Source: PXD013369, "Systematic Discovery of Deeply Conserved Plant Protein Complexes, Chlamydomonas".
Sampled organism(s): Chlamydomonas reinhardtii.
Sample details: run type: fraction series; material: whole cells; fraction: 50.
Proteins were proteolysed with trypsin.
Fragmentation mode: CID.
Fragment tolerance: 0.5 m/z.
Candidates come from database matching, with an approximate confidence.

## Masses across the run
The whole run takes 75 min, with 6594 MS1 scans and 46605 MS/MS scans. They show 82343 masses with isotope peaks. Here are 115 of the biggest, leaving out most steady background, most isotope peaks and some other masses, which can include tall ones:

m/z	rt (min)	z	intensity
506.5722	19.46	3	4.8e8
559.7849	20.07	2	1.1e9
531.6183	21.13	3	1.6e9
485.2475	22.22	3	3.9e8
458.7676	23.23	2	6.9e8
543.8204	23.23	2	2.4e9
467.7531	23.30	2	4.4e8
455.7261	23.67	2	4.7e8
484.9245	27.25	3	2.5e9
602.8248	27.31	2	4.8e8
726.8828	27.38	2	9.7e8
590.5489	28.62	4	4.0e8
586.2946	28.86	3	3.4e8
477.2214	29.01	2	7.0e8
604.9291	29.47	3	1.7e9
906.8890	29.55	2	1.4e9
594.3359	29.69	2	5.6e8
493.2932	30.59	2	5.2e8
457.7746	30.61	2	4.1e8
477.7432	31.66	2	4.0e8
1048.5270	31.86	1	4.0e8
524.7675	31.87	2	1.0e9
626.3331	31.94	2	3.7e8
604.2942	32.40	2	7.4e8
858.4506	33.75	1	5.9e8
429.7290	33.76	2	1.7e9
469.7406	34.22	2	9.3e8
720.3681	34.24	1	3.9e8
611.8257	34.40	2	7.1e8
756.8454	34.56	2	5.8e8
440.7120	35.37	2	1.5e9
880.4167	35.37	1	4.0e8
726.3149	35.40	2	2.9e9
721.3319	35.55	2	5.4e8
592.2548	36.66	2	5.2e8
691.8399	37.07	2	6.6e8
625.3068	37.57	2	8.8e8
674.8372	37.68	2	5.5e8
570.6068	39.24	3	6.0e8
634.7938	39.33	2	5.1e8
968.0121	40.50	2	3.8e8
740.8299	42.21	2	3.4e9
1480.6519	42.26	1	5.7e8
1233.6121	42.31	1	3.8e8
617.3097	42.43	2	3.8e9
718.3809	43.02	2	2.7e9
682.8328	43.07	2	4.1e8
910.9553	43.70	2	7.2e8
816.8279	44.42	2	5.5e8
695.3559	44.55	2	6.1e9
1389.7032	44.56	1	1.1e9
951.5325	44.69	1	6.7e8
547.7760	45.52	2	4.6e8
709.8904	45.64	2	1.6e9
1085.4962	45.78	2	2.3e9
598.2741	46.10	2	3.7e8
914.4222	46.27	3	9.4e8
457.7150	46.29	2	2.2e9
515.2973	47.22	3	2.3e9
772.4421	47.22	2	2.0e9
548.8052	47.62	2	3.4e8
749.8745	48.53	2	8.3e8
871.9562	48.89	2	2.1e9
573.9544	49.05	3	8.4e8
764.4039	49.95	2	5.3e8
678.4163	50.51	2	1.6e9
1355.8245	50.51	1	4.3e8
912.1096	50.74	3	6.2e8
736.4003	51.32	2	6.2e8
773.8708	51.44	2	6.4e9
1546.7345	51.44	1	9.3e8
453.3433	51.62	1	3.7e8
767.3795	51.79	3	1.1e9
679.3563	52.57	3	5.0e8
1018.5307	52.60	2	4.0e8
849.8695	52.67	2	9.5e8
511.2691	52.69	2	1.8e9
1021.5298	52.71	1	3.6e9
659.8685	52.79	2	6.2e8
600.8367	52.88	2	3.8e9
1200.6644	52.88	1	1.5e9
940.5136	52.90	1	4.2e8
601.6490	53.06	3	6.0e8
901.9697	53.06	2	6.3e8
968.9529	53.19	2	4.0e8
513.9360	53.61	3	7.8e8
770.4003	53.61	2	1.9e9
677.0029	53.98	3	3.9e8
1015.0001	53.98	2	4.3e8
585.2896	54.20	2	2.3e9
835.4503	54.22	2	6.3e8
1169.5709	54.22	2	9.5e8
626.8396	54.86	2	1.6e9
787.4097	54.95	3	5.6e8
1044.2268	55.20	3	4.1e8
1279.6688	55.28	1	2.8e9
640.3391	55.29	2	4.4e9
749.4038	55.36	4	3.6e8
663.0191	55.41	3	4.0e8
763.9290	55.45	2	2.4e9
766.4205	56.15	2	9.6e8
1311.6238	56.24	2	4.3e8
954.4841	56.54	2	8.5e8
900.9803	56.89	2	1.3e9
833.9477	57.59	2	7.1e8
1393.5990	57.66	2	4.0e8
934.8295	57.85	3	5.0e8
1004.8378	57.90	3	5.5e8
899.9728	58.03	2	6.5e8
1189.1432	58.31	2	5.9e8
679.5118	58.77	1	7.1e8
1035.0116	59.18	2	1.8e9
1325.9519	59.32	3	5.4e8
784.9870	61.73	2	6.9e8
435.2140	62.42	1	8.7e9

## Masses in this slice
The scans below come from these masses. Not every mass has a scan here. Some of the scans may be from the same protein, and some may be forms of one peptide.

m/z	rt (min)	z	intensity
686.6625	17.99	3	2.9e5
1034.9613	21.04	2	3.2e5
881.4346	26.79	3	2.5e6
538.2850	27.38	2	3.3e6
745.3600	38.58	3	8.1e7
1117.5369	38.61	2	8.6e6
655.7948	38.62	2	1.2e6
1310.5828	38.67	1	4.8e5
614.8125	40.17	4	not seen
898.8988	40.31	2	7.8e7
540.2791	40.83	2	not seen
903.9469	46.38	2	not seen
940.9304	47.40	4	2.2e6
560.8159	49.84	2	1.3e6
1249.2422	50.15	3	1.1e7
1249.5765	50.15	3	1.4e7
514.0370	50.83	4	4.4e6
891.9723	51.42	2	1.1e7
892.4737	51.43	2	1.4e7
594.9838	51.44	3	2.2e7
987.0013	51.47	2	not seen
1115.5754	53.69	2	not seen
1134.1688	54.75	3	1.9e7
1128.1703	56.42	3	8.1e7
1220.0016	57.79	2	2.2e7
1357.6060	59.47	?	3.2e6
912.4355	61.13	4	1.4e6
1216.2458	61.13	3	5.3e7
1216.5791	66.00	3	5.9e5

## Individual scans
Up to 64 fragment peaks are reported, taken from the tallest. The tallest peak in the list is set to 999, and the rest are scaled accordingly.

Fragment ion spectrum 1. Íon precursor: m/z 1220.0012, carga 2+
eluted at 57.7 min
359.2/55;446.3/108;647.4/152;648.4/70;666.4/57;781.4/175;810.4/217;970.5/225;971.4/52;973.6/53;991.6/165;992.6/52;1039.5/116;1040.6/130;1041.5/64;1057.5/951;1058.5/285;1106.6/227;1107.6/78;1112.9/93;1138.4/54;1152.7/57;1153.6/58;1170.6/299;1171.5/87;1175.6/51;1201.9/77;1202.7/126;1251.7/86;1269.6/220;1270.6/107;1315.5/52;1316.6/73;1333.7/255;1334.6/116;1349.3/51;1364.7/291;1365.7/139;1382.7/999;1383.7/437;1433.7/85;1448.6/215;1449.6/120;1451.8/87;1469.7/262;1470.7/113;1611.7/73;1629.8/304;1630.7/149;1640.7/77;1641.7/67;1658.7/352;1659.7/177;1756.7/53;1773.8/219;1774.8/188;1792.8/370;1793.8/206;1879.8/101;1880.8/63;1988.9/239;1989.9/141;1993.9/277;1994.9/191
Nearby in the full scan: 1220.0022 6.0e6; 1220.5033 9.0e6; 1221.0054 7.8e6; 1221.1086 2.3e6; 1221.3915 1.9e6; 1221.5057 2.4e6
Fragment matches: 359.2 (y4), 446.3 (y5 +S), 647.4 (y7 +SN), 810.4 (y8 +Y), 970.5 (y9 +C[Carbamidomethyl]), 1057.5 (y10 +S), 1170.6 (y11 +L), 1333.7 (y12 +Y), 1448.6 (y13 +D), 1658.7 (y15 +PL), 1773.8 (y16 +D), 1988.9 (y18 +SQ), 666.4 (b6), 781.4 (b7 +D), 991.6 (b9 +PL), 1106.6 (b10 +D), 1269.6 (b11 +Y), 1382.7 (b12 +L), 1469.7 (b13 +S), 1629.8 (b14 +C[Carbamidomethyl]), 1792.8 (b15 +Y), 1879.8 (b16 +S), 1993.9 (b17 +N), 1039.5 (y10-H2O), 1152.7 (y11-H2O), 1153.6 (y11-NH3), 1316.6 (y12-NH3), 1640.7 (y15-H2O), 1756.7 (y16-NH3), 973.6 (b9-H2O), 1251.7 (b11-H2O), 1364.7 (b12-H2O), 1451.8 (b13-H2O), 1611.7 (b14-H2O), 971.4 (y9 iso1), 992.6 (b9 iso1), 1058.5 (y10 iso1), 1107.6 (b10 iso1), 1171.5 (y11 iso1), 1270.6 (b11 iso1), 1334.6 (y12 iso1), 1383.7 (b12 iso1), 1449.6 (y13 iso1), 1470.7 (b13 iso1), 1630.7 (b14 iso1), 1659.7 (y15 iso1), 1774.8 (y16 iso1), 1793.8 (b15 iso1), 1880.8 (b16 iso1), 1989.9 (y18 iso1), 1994.9 (b17 iso1)
Suggested sequence: SEYASQDPLDYLSC[Carbamidomethyl]YSNSPDGA
Est. probability: 99%

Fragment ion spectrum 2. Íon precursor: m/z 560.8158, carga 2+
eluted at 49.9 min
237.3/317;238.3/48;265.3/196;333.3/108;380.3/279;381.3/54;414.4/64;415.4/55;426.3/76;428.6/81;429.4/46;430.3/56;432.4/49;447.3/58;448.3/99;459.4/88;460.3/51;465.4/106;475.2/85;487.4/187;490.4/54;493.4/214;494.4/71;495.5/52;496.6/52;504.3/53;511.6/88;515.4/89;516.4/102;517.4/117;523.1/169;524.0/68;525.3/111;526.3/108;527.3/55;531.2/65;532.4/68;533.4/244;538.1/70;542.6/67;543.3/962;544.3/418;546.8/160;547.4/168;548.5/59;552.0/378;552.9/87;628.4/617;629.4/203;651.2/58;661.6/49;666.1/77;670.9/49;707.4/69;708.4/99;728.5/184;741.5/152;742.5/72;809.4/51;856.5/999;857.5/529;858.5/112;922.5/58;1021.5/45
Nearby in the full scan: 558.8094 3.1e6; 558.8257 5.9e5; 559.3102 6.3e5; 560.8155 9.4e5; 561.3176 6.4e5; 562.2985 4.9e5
Fragment matches: 628.4 (y6), 741.5 (y7 +L), 856.5 (y8 +D), 265.3 (b2 +TY), 380.3 (b3 +D), 493.4 (b4 +L), 661.6 (b6 +PA), 475.2 (b4-H2O), 237.3 (a2), 465.4 (a4), 552.0 (precursor-H2O++), 381.3 (b3 iso1), 494.4 (b4 iso1), 629.4 (y6 iso1), 742.5 (y7 iso1), 857.5 (y8 iso1)
Suggested sequence: TYDLPALLSK
Est. probability: 99%

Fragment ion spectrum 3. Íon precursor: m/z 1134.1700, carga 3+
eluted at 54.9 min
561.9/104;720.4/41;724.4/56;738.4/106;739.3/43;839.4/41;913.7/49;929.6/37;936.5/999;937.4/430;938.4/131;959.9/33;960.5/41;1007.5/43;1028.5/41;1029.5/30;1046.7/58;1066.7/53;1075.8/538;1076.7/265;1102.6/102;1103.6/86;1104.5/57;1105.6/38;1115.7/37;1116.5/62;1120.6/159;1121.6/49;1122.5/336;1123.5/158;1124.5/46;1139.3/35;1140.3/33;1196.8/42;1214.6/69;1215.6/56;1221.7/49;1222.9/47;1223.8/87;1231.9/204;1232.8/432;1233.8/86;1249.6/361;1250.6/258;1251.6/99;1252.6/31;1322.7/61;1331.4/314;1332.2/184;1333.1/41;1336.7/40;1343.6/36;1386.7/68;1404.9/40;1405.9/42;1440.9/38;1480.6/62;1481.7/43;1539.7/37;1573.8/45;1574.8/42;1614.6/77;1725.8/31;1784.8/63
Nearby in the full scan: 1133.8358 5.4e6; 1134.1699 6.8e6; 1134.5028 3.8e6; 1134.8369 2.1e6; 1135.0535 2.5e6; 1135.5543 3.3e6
Fragment matches: 724.4 (y6), 839.4 (y7 +D), 936.5 (y8 +P), 1122.5 (y9 +W), 561.9 (y9++), 1336.7 (y11 +DV), 1480.6 (y13 +GS), 1075.8 (y19++), 1196.8 (y21++ +IE), 1331.4 (y24++ +PGD), 1404.9 (y25++ +M[Oxidation]), 738.4 (b7), 1007.5 (b10 +PGD), 1120.6 (b11 +I), 1249.6 (b12 +E), 1573.8 (b15 +PNL), 1231.9 (b23++), 720.4 (b7-H2O), 1102.6 (b11-H2O), 739.3 (b7 iso1), 937.4 (y8 iso1), 1103.6 (b11-H2O iso1), 1121.6 (b11 iso1), 1123.5 (y9 iso1), 1250.6 (b12 iso1), 1481.7 (y13 iso1), 1574.8 (b15 iso1)
Suggested sequence: LIGGSYM[Oxidation]PGDIEPNLC[Carbamidomethyl]NAGSDVWPDC[Carbamidomethyl]QGFGR at M+2
Est. probability: 80%
Alternative assignments: LIGGSYM[Oxidation]PGDIEPNLC[Carbamidomethyl]N[Deamidated]AGSDVWPDC[Carbamidomethyl]QGFGR at M+1 (prob. 5%)
Deamidation and a 13C precursor both add about 1 Da.

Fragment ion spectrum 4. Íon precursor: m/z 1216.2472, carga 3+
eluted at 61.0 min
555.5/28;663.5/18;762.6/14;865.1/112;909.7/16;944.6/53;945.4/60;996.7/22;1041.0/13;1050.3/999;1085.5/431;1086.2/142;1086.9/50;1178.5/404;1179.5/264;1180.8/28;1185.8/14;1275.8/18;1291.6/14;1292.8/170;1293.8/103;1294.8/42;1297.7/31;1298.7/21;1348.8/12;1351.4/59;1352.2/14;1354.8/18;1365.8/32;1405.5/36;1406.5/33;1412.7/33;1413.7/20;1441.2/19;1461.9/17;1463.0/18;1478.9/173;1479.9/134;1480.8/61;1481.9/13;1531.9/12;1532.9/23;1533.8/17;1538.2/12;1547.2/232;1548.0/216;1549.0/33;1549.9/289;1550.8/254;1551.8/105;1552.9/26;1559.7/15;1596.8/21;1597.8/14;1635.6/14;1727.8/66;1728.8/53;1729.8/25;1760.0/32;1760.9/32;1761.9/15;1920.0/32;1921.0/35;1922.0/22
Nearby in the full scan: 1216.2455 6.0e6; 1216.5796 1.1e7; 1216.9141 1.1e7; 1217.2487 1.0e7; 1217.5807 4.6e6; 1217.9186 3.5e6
Fragment matches: 996.7 (y9), 1297.7 (y12 +GDE), 1412.7 (y13 +D), 1559.7 (y14 +F), 1727.8 (y16 +PA), 944.6 (y17++ +C[Carbamidomethyl]), 1085.5 (y20++ +APL), 1178.5 (y21++ +W), 1405.5 (y26++), 1547.2 (y29++ +PDA), 555.5 (b5), 1292.8 (b13), 1478.9 (b14 +W), 1549.9 (b15 +A), 1760.0 (b17 +PL), 1920.0 (b18 +C[Carbamidomethyl]), 1532.9 (b15-NH3), 1293.8 (b13 iso1), 1298.7 (y12 iso1), 1413.7 (y13 iso1), 1479.9 (b14 iso1), 1533.8 (b15-NH3 iso1), 1550.8 (b15 iso1), 1728.8 (y16 iso1), 1760.9 (b17 iso1), 1921.0 (b18 iso1)
Suggested sequence: VEVQVPDAGGNLIWAPLC[Carbamidomethyl]PAFDGDESFVADVAC[Carbamidomethyl]K
Est. probability: 90%

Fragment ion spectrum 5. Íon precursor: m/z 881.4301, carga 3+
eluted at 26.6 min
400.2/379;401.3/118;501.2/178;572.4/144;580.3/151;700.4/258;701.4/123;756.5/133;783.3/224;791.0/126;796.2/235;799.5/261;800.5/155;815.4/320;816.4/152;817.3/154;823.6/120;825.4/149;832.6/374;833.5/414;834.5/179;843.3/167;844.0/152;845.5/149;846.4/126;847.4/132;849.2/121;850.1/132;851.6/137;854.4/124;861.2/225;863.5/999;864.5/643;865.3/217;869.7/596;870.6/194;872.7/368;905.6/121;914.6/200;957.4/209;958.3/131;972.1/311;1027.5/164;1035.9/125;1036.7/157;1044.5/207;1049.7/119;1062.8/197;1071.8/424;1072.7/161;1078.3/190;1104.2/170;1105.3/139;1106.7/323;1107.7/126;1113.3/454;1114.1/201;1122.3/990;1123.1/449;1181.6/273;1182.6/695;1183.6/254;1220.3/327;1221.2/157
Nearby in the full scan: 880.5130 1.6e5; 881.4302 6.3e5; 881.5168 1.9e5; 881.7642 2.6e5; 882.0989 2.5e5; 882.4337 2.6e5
Fragment matches: 400.2 (y4), 501.2 (y5 +T), 572.4 (y6 +A), 700.4 (y8 +GA), 815.4 (y9 +D), 957.4 (y11 +AA), 1044.5 (y12 +S), 1049.7 (y24++), 1078.3 (y25++ +G), 1106.7 (y26++ +G), 756.5 (b19++), 843.3 (b21++ +SS), 914.6 (b23++ +AA), 972.1 (b24++ +D), 1035.9 (b26++ +GA), 1071.8 (b27++ +A), 1122.3 (b28++ +T), 1220.3 (b30++ +PV), 791.0 (b20-H2O++), 401.3 (y4 iso1), 701.4 (y8 iso1), 816.4 (y9 iso1), 958.3 (y11 iso1)
Suggested sequence: GGGASTGGGGARPAAITDGSSAADGAATPVGK
Est. probability: 90%

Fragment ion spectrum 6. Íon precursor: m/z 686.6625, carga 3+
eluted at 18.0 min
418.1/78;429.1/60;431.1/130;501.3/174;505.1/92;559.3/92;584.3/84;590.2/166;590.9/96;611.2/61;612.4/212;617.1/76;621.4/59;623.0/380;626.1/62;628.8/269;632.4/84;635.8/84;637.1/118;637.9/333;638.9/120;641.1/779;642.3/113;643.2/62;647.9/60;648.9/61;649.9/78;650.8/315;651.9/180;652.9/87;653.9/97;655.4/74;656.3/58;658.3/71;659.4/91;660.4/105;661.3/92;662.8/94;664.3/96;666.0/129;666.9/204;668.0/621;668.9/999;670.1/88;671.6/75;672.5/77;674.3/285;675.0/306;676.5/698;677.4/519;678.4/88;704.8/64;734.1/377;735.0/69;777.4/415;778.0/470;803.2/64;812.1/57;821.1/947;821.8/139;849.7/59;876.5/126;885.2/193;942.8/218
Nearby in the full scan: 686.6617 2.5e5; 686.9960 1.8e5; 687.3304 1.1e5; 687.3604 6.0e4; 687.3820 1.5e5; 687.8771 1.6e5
Fragment matches: 612.4 (y12++), 641.1 (y13++ +G), 676.5 (y14++ +A), 734.1 (y15++ +D), 777.4 (y16++ +S), 821.1 (y17++ +S), 418.1 (b4), 505.1 (b5 +S), 885.2 (y18++ or b19-H2O++), 942.8 (y19++ or b20++)
Suggested sequence: SSDQSSDAGPVEAGSSKPVPR
Est. probability: 90%

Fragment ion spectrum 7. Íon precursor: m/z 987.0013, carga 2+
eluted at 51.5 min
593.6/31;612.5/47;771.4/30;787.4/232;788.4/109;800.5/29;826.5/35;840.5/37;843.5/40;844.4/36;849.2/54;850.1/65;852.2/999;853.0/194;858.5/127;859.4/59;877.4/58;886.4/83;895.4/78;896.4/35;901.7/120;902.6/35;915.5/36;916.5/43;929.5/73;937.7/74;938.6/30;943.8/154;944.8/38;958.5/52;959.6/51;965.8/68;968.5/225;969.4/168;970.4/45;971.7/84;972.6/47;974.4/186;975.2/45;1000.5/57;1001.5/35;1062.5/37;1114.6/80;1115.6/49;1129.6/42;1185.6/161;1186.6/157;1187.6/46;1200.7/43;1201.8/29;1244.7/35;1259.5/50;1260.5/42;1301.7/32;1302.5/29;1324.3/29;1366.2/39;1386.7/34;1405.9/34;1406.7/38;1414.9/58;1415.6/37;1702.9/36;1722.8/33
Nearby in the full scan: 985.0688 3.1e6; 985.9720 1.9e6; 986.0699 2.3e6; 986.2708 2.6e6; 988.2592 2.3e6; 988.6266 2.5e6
Fragment matches: 787.4 (y6), 858.5 (y7 +A), 929.5 (y8 +A), 1000.5 (y9 +A), 1129.6 (y10 +E), 1200.7 (y11 +A), 1702.9 (y16), 852.2 (y16++), 901.7 (y17++ +V), 843.5 (b9), 1114.6 (b12 +EAA), 1185.6 (b13 +A), 840.5 (y7-H2O), 788.4 (y6 iso1), 859.4 (y7 iso1), 1001.5 (y9 iso1), 1115.6 (b12 iso1), 1201.8 (y11 iso1)
Suggested sequence: VAVPGYNAAEAAAPLESWR at M+1
Est. probability: 90%

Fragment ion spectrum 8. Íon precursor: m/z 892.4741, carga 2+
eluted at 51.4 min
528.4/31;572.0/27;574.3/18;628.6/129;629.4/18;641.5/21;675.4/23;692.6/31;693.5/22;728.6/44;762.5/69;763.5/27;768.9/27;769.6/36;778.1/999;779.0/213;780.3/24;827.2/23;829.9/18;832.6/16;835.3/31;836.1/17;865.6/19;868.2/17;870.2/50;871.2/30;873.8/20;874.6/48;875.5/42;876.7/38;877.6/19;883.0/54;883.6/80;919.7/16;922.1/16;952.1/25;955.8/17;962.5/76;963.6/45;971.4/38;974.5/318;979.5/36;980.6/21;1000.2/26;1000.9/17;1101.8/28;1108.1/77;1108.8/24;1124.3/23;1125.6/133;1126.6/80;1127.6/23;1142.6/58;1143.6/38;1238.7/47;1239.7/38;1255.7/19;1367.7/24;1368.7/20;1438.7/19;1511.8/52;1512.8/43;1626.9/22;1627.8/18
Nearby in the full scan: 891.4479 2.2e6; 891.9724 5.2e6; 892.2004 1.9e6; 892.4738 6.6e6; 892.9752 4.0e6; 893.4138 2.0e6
Fragment matches: 692.6 (y5), 979.5 (y8 +SLS), 1142.6 (y9 +Y), 572.0 (y9++), 628.6 (y10++ +I), 728.6 (y12++ +AE), 778.1 (y13++ +V), 528.4 (b5), 641.5 (b6 +I), 1511.8 (b13), 675.4 (y5-NH3), 762.5 (y6-NH3), 874.6 (y7-H2O), 962.5 (y8-NH3), 1125.6 (y9-NH3), 1238.7 (y10-NH3), 1367.7 (y11-NH3), 883.0 (precursor-H2O++), 763.5 (y6-NH3 iso1), 963.6 (y8-NH3 iso1), 980.6 (y8 iso1), 1126.6 (y9-NH3 iso1), 1143.6 (y9 iso1), 1239.7 (y10-NH3 iso1), 1368.7 (y11-NH3 iso1), 1512.8 (b13 iso1)
Suggested sequence: LDVAEIYSLSTYRPR at M+1
Est. probability: 99%

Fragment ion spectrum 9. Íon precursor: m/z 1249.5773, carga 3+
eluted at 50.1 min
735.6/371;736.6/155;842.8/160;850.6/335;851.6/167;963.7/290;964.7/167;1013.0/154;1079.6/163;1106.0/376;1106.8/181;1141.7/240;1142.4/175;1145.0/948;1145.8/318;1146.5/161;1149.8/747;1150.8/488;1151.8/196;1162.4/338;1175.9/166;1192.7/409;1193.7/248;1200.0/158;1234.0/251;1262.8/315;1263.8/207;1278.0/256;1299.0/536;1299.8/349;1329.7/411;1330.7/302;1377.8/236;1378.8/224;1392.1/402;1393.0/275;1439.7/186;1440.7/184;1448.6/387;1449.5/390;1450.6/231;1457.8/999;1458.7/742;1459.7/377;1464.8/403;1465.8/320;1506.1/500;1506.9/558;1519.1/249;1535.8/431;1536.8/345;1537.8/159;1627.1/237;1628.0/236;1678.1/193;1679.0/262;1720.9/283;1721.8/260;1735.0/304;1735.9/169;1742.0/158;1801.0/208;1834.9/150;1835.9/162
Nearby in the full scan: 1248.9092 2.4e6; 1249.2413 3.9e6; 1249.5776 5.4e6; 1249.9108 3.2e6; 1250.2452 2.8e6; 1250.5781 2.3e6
Fragment matches: 735.6 (y6), 850.6 (y7 +D), 963.7 (y8 +I), 1149.8 (y9 +W), 1262.8 (y10 +I), 1377.8 (y11 +D), 1464.8 (y12 +S), 1535.8 (y13 +A), 1720.9 (y15 +GQ), 1145.0 (y21++), 1278.0 (y23++ +HQ), 1519.1 (y27++), 1079.6 (b9), 1192.7 (b10 +I), 1329.7 (b11 +H), 1457.8 (b12 +Q), 842.8 (b14++ +PE), 1106.0 (b20++), 1141.7 (b21++ +A), 1299.0 (b24++ +SDI), 1392.1 (b25++ +W), 1735.0 (b31++), 1439.7 (b12-H2O or b26-H2O++), 736.6 (y6 iso1), 851.6 (y7 iso1), 964.7 (y8 iso1), 1150.8 (y9 iso1), 1193.7 (b10 iso1), 1263.8 (y10 iso1), 1330.7 (b11 iso1), 1378.8 (y11 iso1), 1458.7 (b12 iso1), 1465.8 (y12 iso1), 1536.8 (y13 iso1), 1721.8 (y15 iso1)
Suggested sequence: YVTEGC[Carbamidomethyl]HTMIHQPEGGLN[Deamidated]GQASDIWIDSQEIMK at M+1
Est. probability: 80%
Alternative assignments: YVTEGC[Carbamidomethyl]HTMIHQPEGGLNGQ[Deamidated]ASDIWIDSQEIMK at M+1 (prob. 5%)

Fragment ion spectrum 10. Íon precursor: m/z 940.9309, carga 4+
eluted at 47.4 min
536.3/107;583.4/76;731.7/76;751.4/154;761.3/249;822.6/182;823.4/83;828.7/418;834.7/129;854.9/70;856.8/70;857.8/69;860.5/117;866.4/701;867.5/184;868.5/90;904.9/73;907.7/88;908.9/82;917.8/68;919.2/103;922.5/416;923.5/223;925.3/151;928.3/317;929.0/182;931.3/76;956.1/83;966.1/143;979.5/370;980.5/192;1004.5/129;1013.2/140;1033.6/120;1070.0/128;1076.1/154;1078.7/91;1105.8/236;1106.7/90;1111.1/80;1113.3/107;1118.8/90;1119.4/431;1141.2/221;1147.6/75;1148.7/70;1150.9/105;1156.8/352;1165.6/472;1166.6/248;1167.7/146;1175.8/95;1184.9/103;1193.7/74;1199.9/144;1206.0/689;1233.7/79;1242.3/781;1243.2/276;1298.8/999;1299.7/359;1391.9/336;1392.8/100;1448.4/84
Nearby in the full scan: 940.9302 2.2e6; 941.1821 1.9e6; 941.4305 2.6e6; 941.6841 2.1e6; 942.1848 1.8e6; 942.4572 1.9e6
Fragment matches: 536.3 (y4), 751.4 (y6 +SQ), 866.4 (y7 +D), 979.5 (y8 +I), 1165.6 (y9 +W), 583.4 (y9++), 956.1 (b17++), 1013.2 (b18++ +N), 1105.8 (b20++ +GQ), 1141.2 (b21++ +A), 761.3 (b21+++), 1184.9 (b22++ +S), 1242.3 (b23++ +D), 828.7 (b23+++), 1298.8 (b24++ +I), 1391.9 (b25++ +W), 928.3 (b25+++), 1448.4 (b26++ +I), 966.1 (b26+++), 1076.1 (b29+++ +DSQ), 1156.8 (b31+++ +EI), 1147.6 (y9-H2O), 1175.8 (b22-H2O++), 867.5 (y7 iso1), 980.5 (y8 iso1), 1166.6 (y9 iso1)
Suggested sequence: YVTEGC[Carbamidomethyl]HTMIHQPEGGLNGQASDIWIDSQEIM[Oxidation]K
Est. probability: 99%

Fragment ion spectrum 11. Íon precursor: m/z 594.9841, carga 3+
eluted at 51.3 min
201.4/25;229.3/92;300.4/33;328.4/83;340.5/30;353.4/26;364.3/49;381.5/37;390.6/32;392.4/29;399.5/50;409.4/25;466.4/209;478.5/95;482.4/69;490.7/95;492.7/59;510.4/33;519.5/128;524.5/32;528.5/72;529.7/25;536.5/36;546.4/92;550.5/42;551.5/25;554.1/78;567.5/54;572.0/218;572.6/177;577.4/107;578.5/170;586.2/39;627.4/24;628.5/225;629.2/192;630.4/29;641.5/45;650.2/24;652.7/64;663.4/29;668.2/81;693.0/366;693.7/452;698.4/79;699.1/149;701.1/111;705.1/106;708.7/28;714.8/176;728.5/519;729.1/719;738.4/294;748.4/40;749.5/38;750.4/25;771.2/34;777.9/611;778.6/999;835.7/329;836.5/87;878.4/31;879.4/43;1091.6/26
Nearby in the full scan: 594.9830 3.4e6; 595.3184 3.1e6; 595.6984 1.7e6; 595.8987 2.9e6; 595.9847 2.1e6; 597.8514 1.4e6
Fragment matches: 490.7 (y8++), 572.0 (y9++ +Y), 628.5 (y10++ +I), 693.0 (y11++ +E), 728.5 (y12++ +A), 777.9 (y13++ +V), 835.7 (y14++ +D), 229.3 (b2 +LD), 328.4 (b3 +V), 641.5 (b6 +AEI), 1091.6 (b10), 546.4 (b10++)
Suggested sequence: LDVAEIYSLSTYRPR
Est. probability: 99%

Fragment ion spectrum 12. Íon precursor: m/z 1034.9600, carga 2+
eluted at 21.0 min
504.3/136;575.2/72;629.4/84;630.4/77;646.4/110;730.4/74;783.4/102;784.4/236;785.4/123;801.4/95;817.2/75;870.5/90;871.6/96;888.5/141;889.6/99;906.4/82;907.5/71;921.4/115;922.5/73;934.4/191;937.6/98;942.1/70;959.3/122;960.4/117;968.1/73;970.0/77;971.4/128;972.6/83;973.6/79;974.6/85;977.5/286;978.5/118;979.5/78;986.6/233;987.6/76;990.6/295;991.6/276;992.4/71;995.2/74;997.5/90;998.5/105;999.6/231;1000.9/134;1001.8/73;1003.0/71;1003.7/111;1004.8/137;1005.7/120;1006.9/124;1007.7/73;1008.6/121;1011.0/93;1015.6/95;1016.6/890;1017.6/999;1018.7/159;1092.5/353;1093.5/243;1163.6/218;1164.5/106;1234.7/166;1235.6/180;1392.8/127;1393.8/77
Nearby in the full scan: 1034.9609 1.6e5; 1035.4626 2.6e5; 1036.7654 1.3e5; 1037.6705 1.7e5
Fragment matches: 504.3 (y6), 646.4 (y8 +AA), 921.4 (y11 +GSM), 1092.5 (y14 +GGG), 1163.6 (y15 +A), 1234.7 (y16 +A), 1392.8 (y18 +SA), 999.6 (y24++), 906.4 (b10), 977.5 (b11 +A), 629.4 (y8-NH3), 888.5 (b10-H2O), 1016.6 (b12-H2O), 1017.6 (b12-NH3 or y13-H2O), 889.6 (b10-H2O iso1), 922.5 (y11 iso1), 1093.5 (y14 iso1), 1164.5 (y15 iso1), 1393.8 (y18 iso1)
Suggested sequence: AMSTGTQSAAAGGGGSMAASGAGGR
Est. probability: 90%

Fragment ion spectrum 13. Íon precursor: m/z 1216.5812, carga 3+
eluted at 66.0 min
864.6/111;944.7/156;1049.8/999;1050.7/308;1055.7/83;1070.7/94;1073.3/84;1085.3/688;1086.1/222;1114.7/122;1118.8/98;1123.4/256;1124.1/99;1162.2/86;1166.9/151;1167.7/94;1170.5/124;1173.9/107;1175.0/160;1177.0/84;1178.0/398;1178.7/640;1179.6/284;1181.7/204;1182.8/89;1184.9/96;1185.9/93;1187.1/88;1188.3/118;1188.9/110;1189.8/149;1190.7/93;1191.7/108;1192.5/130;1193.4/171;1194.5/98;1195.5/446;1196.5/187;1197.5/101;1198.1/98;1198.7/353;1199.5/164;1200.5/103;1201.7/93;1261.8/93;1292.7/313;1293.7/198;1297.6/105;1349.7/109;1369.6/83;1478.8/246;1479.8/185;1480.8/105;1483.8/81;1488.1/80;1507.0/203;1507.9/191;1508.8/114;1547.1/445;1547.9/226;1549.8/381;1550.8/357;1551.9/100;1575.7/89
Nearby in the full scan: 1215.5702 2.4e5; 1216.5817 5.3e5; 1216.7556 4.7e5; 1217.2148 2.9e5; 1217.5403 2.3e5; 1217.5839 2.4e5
Fragment matches: 1297.6 (y12), 944.7 (y17++), 1049.8 (y19++ +PL), 1085.3 (y20++ +A), 1178.0 (y21++ +W), 1547.1 (y29++), 1292.7 (b13), 1478.8 (b14 +W), 1549.8 (b15 +A), 1261.8 (b24++), 1369.6 (b26++ +ES), 1293.7 (b13 iso1), 1479.8 (b14 iso1), 1550.8 (b15 iso1)
Suggested sequence: VEVQVPDAGGNLIWAPLC[Carbamidomethyl]PAFDGDESFVADVAC[Carbamidomethyl]K at M+1
Est. probability: 60%

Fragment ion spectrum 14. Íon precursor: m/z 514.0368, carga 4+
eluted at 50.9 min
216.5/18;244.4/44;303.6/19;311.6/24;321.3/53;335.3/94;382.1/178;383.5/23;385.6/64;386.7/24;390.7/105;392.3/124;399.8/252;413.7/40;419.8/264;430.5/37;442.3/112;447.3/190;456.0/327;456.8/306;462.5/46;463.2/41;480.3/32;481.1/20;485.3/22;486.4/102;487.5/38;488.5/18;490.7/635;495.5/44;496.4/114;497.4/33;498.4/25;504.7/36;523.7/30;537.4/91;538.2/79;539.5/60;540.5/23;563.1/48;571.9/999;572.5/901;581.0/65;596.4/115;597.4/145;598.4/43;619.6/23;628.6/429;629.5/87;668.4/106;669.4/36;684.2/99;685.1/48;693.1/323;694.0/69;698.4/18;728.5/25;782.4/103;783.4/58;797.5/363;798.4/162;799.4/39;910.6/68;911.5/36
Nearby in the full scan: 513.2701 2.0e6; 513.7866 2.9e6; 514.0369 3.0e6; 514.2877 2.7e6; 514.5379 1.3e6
Fragment matches: 490.7 (y8++), 571.9 (y9++ +Y), 628.6 (y10++ +I), 693.1 (y11++ +E), 728.5 (y12++ +A), 383.5 (b3 +IRL), 597.4 (b5 +DV), 668.4 (b6 +A), 797.5 (b7 +E), 910.6 (b8 +I), 456.0 (b8++), 537.4 (b9++ +Y), 581.0 (b10++ +S), 598.4 (b5 iso1), 669.4 (b6 iso1), 798.4 (b7 iso1), 911.5 (b8 iso1)
Suggested sequence: IRLDVAEIYSLSTYRPR at M+1
Est. probability: 99%

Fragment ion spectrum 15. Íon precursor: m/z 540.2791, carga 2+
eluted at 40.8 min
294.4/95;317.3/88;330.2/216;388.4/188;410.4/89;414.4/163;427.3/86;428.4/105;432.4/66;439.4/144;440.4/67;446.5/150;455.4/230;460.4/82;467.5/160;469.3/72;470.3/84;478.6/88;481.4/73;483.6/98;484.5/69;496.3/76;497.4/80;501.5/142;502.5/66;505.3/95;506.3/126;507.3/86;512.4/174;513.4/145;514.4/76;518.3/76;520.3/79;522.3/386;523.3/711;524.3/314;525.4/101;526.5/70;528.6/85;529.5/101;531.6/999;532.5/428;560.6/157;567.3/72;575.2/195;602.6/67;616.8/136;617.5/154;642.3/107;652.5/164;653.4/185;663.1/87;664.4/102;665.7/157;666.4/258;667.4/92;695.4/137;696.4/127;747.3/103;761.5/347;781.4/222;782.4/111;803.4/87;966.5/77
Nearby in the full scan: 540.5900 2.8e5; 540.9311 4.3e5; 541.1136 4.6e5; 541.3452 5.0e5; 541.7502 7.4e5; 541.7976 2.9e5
Fragment matches: 666.4 (y6), 781.4 (y7 +D), 455.4 (y8++ +Q), 966.5 (y9 +G), 520.3 (y4-H2O), 531.6 (precursor-H2O++), 667.4 (y6 iso1), 782.4 (y7 iso1)
Suggested sequence: LGQDGAPFFK
Est. probability: 70%

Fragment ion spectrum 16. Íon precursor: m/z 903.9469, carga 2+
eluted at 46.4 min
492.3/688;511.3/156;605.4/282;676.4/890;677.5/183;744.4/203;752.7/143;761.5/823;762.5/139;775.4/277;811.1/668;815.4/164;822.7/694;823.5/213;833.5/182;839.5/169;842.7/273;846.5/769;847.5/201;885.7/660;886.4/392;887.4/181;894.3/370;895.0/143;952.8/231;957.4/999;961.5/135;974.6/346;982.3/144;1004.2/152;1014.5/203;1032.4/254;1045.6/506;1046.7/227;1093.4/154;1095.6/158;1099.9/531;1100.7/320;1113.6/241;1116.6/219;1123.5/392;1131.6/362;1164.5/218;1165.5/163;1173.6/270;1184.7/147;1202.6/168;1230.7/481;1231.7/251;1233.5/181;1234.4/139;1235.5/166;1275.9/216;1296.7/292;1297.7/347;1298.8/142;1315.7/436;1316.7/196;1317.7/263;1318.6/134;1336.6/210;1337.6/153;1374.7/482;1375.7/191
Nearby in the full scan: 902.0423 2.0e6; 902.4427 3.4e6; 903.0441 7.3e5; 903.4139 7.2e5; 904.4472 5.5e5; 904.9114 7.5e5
Fragment matches: 492.3 (y4), 605.4 (y5 +I), 676.4 (y6 +A), 775.4 (y7 +V), 846.5 (y8 +A), 974.6 (y9 +Q), 1045.6 (y10 +A), 1116.6 (y11 +A), 1173.6 (y12 +G), 1230.7 (y13 +G), 1317.7 (y14 +S), 1374.7 (y15 +G), 761.5 (y16++ +F), 811.1 (y17++ +V), 839.5 (y18++ +G), 833.5 (b10), 961.5 (b11 +Q), 1032.4 (b12 +A), 1131.6 (b13 +V), 1202.6 (b14 +A), 1315.7 (b15 +I), 744.4 (b9-H2O), 815.4 (b10-H2O), 1014.5 (b12-H2O), 1113.6 (b13-H2O), 1184.7 (b14-H2O), 1297.7 (b15-H2O), 895.0 (precursor-H2O++), 677.5 (y6 iso1), 847.5 (y8 iso1), 1046.7 (y10 iso1), 1231.7 (y13 iso1), 1298.8 (b15-H2O iso1), 1316.7 (b15 iso1), 1318.6 (y14 iso1), 1375.7 (y15 iso1)
Suggested sequence: EGVFGSGGAAQAVAITEDK
Est. probability: 99%

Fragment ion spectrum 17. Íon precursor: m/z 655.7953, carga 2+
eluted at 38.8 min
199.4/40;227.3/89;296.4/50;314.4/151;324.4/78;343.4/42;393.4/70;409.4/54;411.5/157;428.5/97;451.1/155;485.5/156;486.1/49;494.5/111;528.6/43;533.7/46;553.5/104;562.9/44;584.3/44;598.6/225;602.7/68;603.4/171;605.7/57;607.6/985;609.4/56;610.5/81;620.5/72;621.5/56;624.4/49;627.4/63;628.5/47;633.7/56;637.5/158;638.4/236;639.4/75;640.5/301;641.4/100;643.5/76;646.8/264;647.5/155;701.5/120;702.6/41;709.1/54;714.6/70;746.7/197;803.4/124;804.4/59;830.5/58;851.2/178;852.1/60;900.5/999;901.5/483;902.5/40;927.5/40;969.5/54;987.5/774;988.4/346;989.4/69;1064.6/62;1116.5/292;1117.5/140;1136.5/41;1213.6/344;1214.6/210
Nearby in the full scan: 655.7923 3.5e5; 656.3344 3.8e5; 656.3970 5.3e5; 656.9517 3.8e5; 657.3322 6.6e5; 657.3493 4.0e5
Fragment matches: 553.5 (y4), 640.5 (y5 +S), 803.4 (y6 +Y), 900.5 (y7 +P), 451.1 (y7++), 987.5 (y8 +S), 494.5 (y8++), 1116.5 (y9 +E), 1213.6 (y10 +P), 607.6 (y10++), 324.4 (b3 +PPE), 411.5 (b4 +S), 1136.5 (b10), 969.5 (y8-H2O), 485.5 (y8-H2O++), 643.5 (a6), 646.8 (precursor-H2O++), 641.4 (y5 iso1), 804.4 (y6 iso1), 901.5 (y7 iso1), 988.4 (y8 iso1), 1117.5 (y9 iso1), 1214.6 (y10 iso1)
Suggested sequence: PPESPYSC[Carbamidomethyl]AFR
Est. probability: 99%

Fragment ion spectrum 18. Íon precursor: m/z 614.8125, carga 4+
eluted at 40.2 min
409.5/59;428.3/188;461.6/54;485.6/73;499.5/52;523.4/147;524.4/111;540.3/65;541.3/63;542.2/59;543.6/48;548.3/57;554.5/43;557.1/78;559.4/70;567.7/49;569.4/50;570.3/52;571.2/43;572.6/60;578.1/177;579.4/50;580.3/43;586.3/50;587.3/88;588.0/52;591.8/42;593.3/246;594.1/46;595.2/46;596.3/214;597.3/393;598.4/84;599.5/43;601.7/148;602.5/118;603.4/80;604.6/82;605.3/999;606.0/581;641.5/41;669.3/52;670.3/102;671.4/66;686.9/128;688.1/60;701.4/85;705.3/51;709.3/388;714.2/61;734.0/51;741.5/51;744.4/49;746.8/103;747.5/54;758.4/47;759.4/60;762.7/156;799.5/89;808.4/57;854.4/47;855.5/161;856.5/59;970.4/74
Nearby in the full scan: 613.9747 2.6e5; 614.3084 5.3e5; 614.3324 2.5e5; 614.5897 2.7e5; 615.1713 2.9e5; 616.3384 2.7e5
Fragment matches: -
Suggested sequence: none found

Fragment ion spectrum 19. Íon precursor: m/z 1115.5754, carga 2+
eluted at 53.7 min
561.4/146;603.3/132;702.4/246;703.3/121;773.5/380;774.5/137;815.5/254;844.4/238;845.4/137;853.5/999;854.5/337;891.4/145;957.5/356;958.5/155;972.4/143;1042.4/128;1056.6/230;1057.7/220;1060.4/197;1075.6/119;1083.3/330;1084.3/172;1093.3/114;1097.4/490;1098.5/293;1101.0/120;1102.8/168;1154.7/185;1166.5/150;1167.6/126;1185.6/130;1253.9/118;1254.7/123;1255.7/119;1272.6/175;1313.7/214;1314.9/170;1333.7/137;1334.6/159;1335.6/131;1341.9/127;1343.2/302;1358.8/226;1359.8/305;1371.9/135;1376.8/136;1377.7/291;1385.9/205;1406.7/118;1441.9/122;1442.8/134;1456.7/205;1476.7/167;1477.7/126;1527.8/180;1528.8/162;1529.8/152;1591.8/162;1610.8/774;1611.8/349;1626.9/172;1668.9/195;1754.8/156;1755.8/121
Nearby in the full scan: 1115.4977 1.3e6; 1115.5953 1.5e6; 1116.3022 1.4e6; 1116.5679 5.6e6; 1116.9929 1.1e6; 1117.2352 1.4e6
Fragment matches: 603.3 (y6), 702.4 (y7 +V), 773.5 (y8 +A), 844.4 (y9 +A), 957.5 (y10 +L), 1056.6 (y11 +V), 1441.9 (y15), 1528.8 (y16 +S), 1272.6 (b13), 1385.9 (b14 +L), 1456.7 (b15 +A), 1527.8 (b16 +A), 1626.9 (b17 +V), 1254.7 (b13-H2O), 703.3 (y7 iso1), 774.5 (y8 iso1), 845.4 (y9 iso1), 958.5 (y10 iso1), 1442.8 (y15 iso1), 1529.8 (y16 iso1)
Suggested sequence: GVTAVC[Carbamidomethyl]LSADQAVLAAVQGGEGR at M+1
Est. probability: 99%

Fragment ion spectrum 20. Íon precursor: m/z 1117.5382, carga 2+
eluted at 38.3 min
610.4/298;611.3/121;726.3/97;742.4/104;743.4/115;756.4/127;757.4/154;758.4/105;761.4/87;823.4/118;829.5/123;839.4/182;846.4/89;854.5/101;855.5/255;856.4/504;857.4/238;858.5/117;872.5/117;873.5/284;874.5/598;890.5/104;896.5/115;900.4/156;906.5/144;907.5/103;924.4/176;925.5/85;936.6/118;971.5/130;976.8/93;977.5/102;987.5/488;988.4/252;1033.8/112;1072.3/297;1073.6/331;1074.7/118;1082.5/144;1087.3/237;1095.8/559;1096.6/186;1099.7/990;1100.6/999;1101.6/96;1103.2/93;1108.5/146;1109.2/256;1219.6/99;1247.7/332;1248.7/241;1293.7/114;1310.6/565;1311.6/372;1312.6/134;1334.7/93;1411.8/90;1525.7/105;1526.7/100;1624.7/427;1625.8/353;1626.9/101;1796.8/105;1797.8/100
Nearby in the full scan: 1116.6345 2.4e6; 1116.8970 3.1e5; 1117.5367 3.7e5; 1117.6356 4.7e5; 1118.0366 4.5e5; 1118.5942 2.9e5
Against scan 17, this peptide measures about 923.49 Da heavier. The two peak together, so the shorter may have broken off the longer in the ion source. Shared peaks include scan 17's y7 and y8. Moved by the same mass: scan 17's b3 to 1247.7 (b12 here), b4 to 1334.7 (b13 here).
Fragment matches: 900.4 (y7), 987.5 (y8 +S), 1310.6 (y11 +PPE), 1411.8 (y12 +T), 1525.7 (y13 +N), 1624.7 (y14 +V), 1796.8 (y16 +GD), 1033.8 (y18++ +LR), 610.4 (b6), 823.4 (b8 +VN), 924.4 (b9 +T), 1247.7 (b12 +PPE), 1334.7 (b13 +S), 906.5 (b9-H2O), 1100.6 (b11-H2O), 896.5 (a9), 1219.6 (a12), 1108.5 (precursor-H2O++), 611.3 (b6 iso1), 925.5 (b9 iso1), 988.4 (y8 iso1), 1101.6 (b11-H2O iso1), 1248.7 (b12 iso1), 1311.6 (y11 iso1), 1526.7 (y13 iso1), 1625.8 (y14 iso1), 1797.8 (y16 iso1)
Suggested sequence: APLRGDVNTPPESPYSC[Carbamidomethyl]AFR
Est. probability: 90%

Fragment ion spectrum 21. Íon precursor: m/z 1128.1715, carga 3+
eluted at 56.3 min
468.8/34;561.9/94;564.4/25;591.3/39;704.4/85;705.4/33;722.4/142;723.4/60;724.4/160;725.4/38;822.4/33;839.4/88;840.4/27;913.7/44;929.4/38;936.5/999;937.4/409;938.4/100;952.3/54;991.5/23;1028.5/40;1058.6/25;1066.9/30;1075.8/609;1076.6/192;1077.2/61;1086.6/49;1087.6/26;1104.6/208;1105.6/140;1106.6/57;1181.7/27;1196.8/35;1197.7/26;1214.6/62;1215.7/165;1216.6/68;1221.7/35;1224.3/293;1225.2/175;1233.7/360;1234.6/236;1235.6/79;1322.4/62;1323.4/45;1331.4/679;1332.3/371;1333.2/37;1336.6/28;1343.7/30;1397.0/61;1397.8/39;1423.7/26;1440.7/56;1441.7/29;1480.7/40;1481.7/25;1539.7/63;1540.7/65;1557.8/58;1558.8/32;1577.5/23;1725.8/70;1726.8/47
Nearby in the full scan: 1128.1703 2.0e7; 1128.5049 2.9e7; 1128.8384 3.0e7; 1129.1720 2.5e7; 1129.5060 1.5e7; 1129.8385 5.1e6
Fragment matches: 564.4 (y5), 724.4 (y6 +C[Carbamidomethyl]), 839.4 (y7 +D), 936.5 (y8 +P), 468.8 (y8++), 561.9 (y9++ +W), 1221.7 (y10 +V), 1336.6 (y11 +D), 1423.7 (y12 +S), 1480.7 (y13 +G), 913.7 (y16++ +C[Carbamidomethyl]NA), 1075.8 (y19++ +PNL), 1196.8 (y21++ +IE), 1331.4 (y24++ +PGD), 591.3 (b6), 722.4 (b7 +M), 991.5 (b10 +PGD), 1104.6 (b11 +I), 1233.7 (b12 +E), 1557.8 (b15 +PNL), 952.3 (b18++ +C[Carbamidomethyl]NA), 1224.3 (b23++), 822.4 (y7-NH3), 704.4 (b7-H2O), 1086.6 (b11-H2O), 1215.7 (b12-H2O), 705.4 (b7-H2O iso1), 723.4 (b7 iso1), 725.4 (y6 iso1), 840.4 (y7 iso1), 937.4 (y8 iso1), 1087.6 (b11-H2O iso1), 1105.6 (b11 iso1), 1216.6 (b12-H2O iso1), 1234.6 (b12 iso1), 1481.7 (y13 iso1), 1558.8 (b15 iso1)
Suggested sequence: LIGGSYMPGDIEPNLC[Carbamidomethyl]NAGSDVWPDC[Carbamidomethyl]QGFGR
Est. probability: 99%

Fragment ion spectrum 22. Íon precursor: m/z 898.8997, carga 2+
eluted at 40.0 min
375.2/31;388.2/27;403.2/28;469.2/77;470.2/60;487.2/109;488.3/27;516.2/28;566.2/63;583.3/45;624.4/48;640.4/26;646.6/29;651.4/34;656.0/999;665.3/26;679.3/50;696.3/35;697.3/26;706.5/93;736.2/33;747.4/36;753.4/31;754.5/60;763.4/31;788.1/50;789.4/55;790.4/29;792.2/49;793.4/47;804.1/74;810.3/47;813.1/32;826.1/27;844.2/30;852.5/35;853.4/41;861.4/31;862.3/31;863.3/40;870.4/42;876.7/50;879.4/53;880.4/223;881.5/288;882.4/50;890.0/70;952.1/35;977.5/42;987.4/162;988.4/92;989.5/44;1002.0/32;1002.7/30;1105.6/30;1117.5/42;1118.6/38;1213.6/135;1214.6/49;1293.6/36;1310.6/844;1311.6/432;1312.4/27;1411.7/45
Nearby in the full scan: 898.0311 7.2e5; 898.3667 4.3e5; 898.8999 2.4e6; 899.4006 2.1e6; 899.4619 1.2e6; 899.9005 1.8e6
Compared with scan 20, this peptide measures about 437.28 Da lighter. Recurring here: scan 20's y8, y11 and y12. Shifted by that mass: that scan's b9 to 487.2 (b5 here), b12 to 810.3 (b8 here).
Fragment matches: 640.4 (y5), 987.4 (y8 +SPY), 1213.6 (y10 +PE), 1310.6 (y11 +P), 656.0 (y11++), 1411.7 (y12 +T), 706.5 (y12++), 487.2 (b5), 810.3 (b8 +PPE), 375.2 (y3-H2O), 1293.6 (y11-NH3), 469.2 (b5-H2O), 566.2 (b6-H2O), 879.4 (b9-H2O), 880.4 (b9-NH3), 977.5 (b10-NH3), 488.3 (b5 iso1), 988.4 (y8 iso1), 1214.6 (y10 iso1), 1311.6 (y11 iso1)
Suggested sequence: GDVNTPPESPYSC[Carbamidomethyl]AFR
Est. probability: 99%

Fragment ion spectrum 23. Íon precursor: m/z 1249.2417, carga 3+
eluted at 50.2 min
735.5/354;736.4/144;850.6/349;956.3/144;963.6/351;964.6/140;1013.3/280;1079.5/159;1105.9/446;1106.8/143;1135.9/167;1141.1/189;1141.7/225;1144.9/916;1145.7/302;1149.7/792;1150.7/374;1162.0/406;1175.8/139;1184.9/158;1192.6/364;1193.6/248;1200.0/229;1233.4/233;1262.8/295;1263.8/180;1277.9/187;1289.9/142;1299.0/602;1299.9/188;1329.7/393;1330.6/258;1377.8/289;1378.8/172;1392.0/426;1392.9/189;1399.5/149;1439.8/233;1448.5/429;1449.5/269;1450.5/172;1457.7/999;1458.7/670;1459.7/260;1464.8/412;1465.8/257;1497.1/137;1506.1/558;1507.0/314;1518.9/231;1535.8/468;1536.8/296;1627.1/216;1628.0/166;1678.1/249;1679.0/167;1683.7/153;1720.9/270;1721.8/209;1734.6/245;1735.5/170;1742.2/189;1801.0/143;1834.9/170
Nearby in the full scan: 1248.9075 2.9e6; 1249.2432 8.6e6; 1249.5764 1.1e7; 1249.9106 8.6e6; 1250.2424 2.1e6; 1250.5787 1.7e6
Against scan 10, the neutral mass is about 14.99 Da lighter. The peaks in common include that scan's b17++, b20++, b21++, b24++, b25++ and b26++.
Fragment matches: 735.5 (y6), 850.6 (y7 +D), 963.6 (y8 +I), 1149.7 (y9 +W), 1262.8 (y10 +I), 1377.8 (y11 +D), 1464.8 (y12 +S), 1535.8 (y13 +A), 1720.9 (y15 +GQ), 1144.9 (y21++), 1277.9 (y23++ +HQ), 1518.9 (y27++), 1162.0 (y31+++), 1079.5 (b9), 1192.6 (b10 +I), 1329.7 (b11 +H), 1457.7 (b12 +Q), 956.3 (b17++), 1105.9 (b20++ +N[Deamidated]GQ), 1141.7 (b21++ +A), 1299.0 (b24++ +SDI), 1392.0 (b25++ +W), 1448.5 (b26++ +I), 1506.1 (b27++ +D), 1439.8 (b12-H2O or b26-H2O++), 736.4 (y6 iso1), 964.6 (y8 iso1), 1150.7 (y9 iso1), 1193.6 (b10 iso1), 1263.8 (y10 iso1), 1330.6 (b11 iso1), 1378.8 (y11 iso1), 1458.7 (b12 iso1), 1465.8 (y12 iso1), 1721.8 (y15 iso1)
Suggested sequence: YVTEGC[Carbamidomethyl]HTMIHQPEGGLN[Deamidated]GQASDIWIDSQEIMK
Est. probability: 85%
Alternative assignments: YVTEGC[Carbamidomethyl]HTMIHQ[Deamidated]PEGGLNGQASDIWIDSQEIMK (prob. 5%)
Too few site-determining ions to place the modification firmly.

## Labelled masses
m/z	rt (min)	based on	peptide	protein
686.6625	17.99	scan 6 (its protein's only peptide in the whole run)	SSDQSSDAGPVEAGSSKPVPR	Fibrous sheath-interacting protein 1 (A0A2K3CSA0) (rests on one peptide)
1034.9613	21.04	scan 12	AMSTGTQSAAAGGGGSMAASGAGGR	Uncharacterized protein (A0A2K3DIH9)
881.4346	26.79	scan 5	GGGASTGGGGARPAAITDGSSAADGAATPVGK	Uncharacterized protein (A0A2K3DIH9)
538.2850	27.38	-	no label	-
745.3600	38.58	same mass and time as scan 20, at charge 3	APLRGDVNTPPESPYSC[Carbamidomethyl]AFR	SRCR domain-containing protein (A8I0W3)
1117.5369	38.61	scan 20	APLRGDVNTPPESPYSC[Carbamidomethyl]AFR	SRCR domain-containing protein (A8I0W3)
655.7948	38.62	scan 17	PPESPYSC[Carbamidomethyl]AFR	SRCR domain-containing protein (A8I0W3)
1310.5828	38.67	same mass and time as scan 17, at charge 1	PPESPYSC[Carbamidomethyl]AFR	SRCR domain-containing protein (A8I0W3)
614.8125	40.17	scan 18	no label	-
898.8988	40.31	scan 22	GDVNTPPESPYSC[Carbamidomethyl]AFR	SRCR domain-containing protein (A8I0W3)
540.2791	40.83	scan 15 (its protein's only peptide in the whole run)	LGQDGAPFFK (uncertain)	Uncharacterized protein (A0A2K3E3N2), if the peptide is right (rests on one peptide)
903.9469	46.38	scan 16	EGVFGSGGAAQAVAITEDK	Uncharacterized protein (A0A2K3DIH9)
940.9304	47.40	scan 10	YVTEGC[Carbamidomethyl]HTMIHQPEGGLNGQASDIWIDSQEIM[Oxidation]K	clpP
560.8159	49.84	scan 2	TYDLPALLSK	Uncharacterized protein (A0A2K3DIH9)
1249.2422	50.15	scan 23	YVTEGC[Carbamidomethyl]HTMIHQPEGGLN[Deamidated]GQASDIWIDSQEIMK (site uncertain)	clpP
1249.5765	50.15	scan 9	YVTEGC[Carbamidomethyl]HTMIHQPEGGLN[Deamidated]GQASDIWIDSQEIMK at M+1 (uncertain)	clpP
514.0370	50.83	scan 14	IRLDVAEIYSLSTYRPR at M+1	clpP
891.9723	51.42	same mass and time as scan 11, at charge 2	LDVAEIYSLSTYRPR	clpP
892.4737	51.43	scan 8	LDVAEIYSLSTYRPR at M+1	clpP
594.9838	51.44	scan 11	LDVAEIYSLSTYRPR	clpP
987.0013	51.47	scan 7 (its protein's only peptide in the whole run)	VAVPGYNAAEAAAPLESWR at M+1	Uncharacterized protein (A0A2K3E3N2) (rests on one peptide)
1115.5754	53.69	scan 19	GVTAVC[Carbamidomethyl]LSADQAVLAAVQGGEGR at M+1	Uncharacterized protein (A0A2K3DIH9)
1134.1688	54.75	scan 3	LIGGSYM[Oxidation]PGDIEPNLC[Carbamidomethyl]NAGSDVWPDC[Carbamidomethyl]QGFGR at M+2 (uncertain)	SRCR domain-containing protein (A8I0W3)
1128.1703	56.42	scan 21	LIGGSYMPGDIEPNLC[Carbamidomethyl]NAGSDVWPDC[Carbamidomethyl]QGFGR	SRCR domain-containing protein (A8I0W3)
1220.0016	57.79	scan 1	SEYASQDPLDYLSC[Carbamidomethyl]YSNSPDGA	SRCR domain-containing protein (A8I0W3)
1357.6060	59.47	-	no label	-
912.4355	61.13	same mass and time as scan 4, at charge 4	VEVQVPDAGGNLIWAPLC[Carbamidomethyl]PAFDGDESFVADVAC[Carbamidomethyl]K	SRCR domain-containing protein (A8I0W3)
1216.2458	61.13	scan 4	VEVQVPDAGGNLIWAPLC[Carbamidomethyl]PAFDGDESFVADVAC[Carbamidomethyl]K	SRCR domain-containing protein (A8I0W3)
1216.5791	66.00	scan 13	VEVQVPDAGGNLIWAPLC[Carbamidomethyl]PAFDGDESFVADVAC[Carbamidomethyl]K at M+1 (uncertain)	SRCR domain-containing protein (A8I0W3), if the peptide is right

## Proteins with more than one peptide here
- Scans 1, 3, 4, 17, 20, 21 and 22: 6 peptides of SRCR domain-containing protein (CHLRE_10g458800v5, A8I0W3). These scans cover residues 160-181, 224-243 and 289-353 of its 438 residues. Scan 13 may belong here too.
- Scans 2, 5, 12, 16 and 19: 5 peptides of Uncharacterized protein (CHLRE_07g313500v5, A0A2K3DIH9). These scans cover residues 101-123, 344-362, 499-523, 1142-1151 and 2113-2144 of its 3106 residues.
- Scans 8, 9, 10, 11, 14 and 23: 3 peptides of ATP-dependent Clp protease proteolytic subunit (clpP, P42380). These scans cover residues 402-451 of its 524 residues.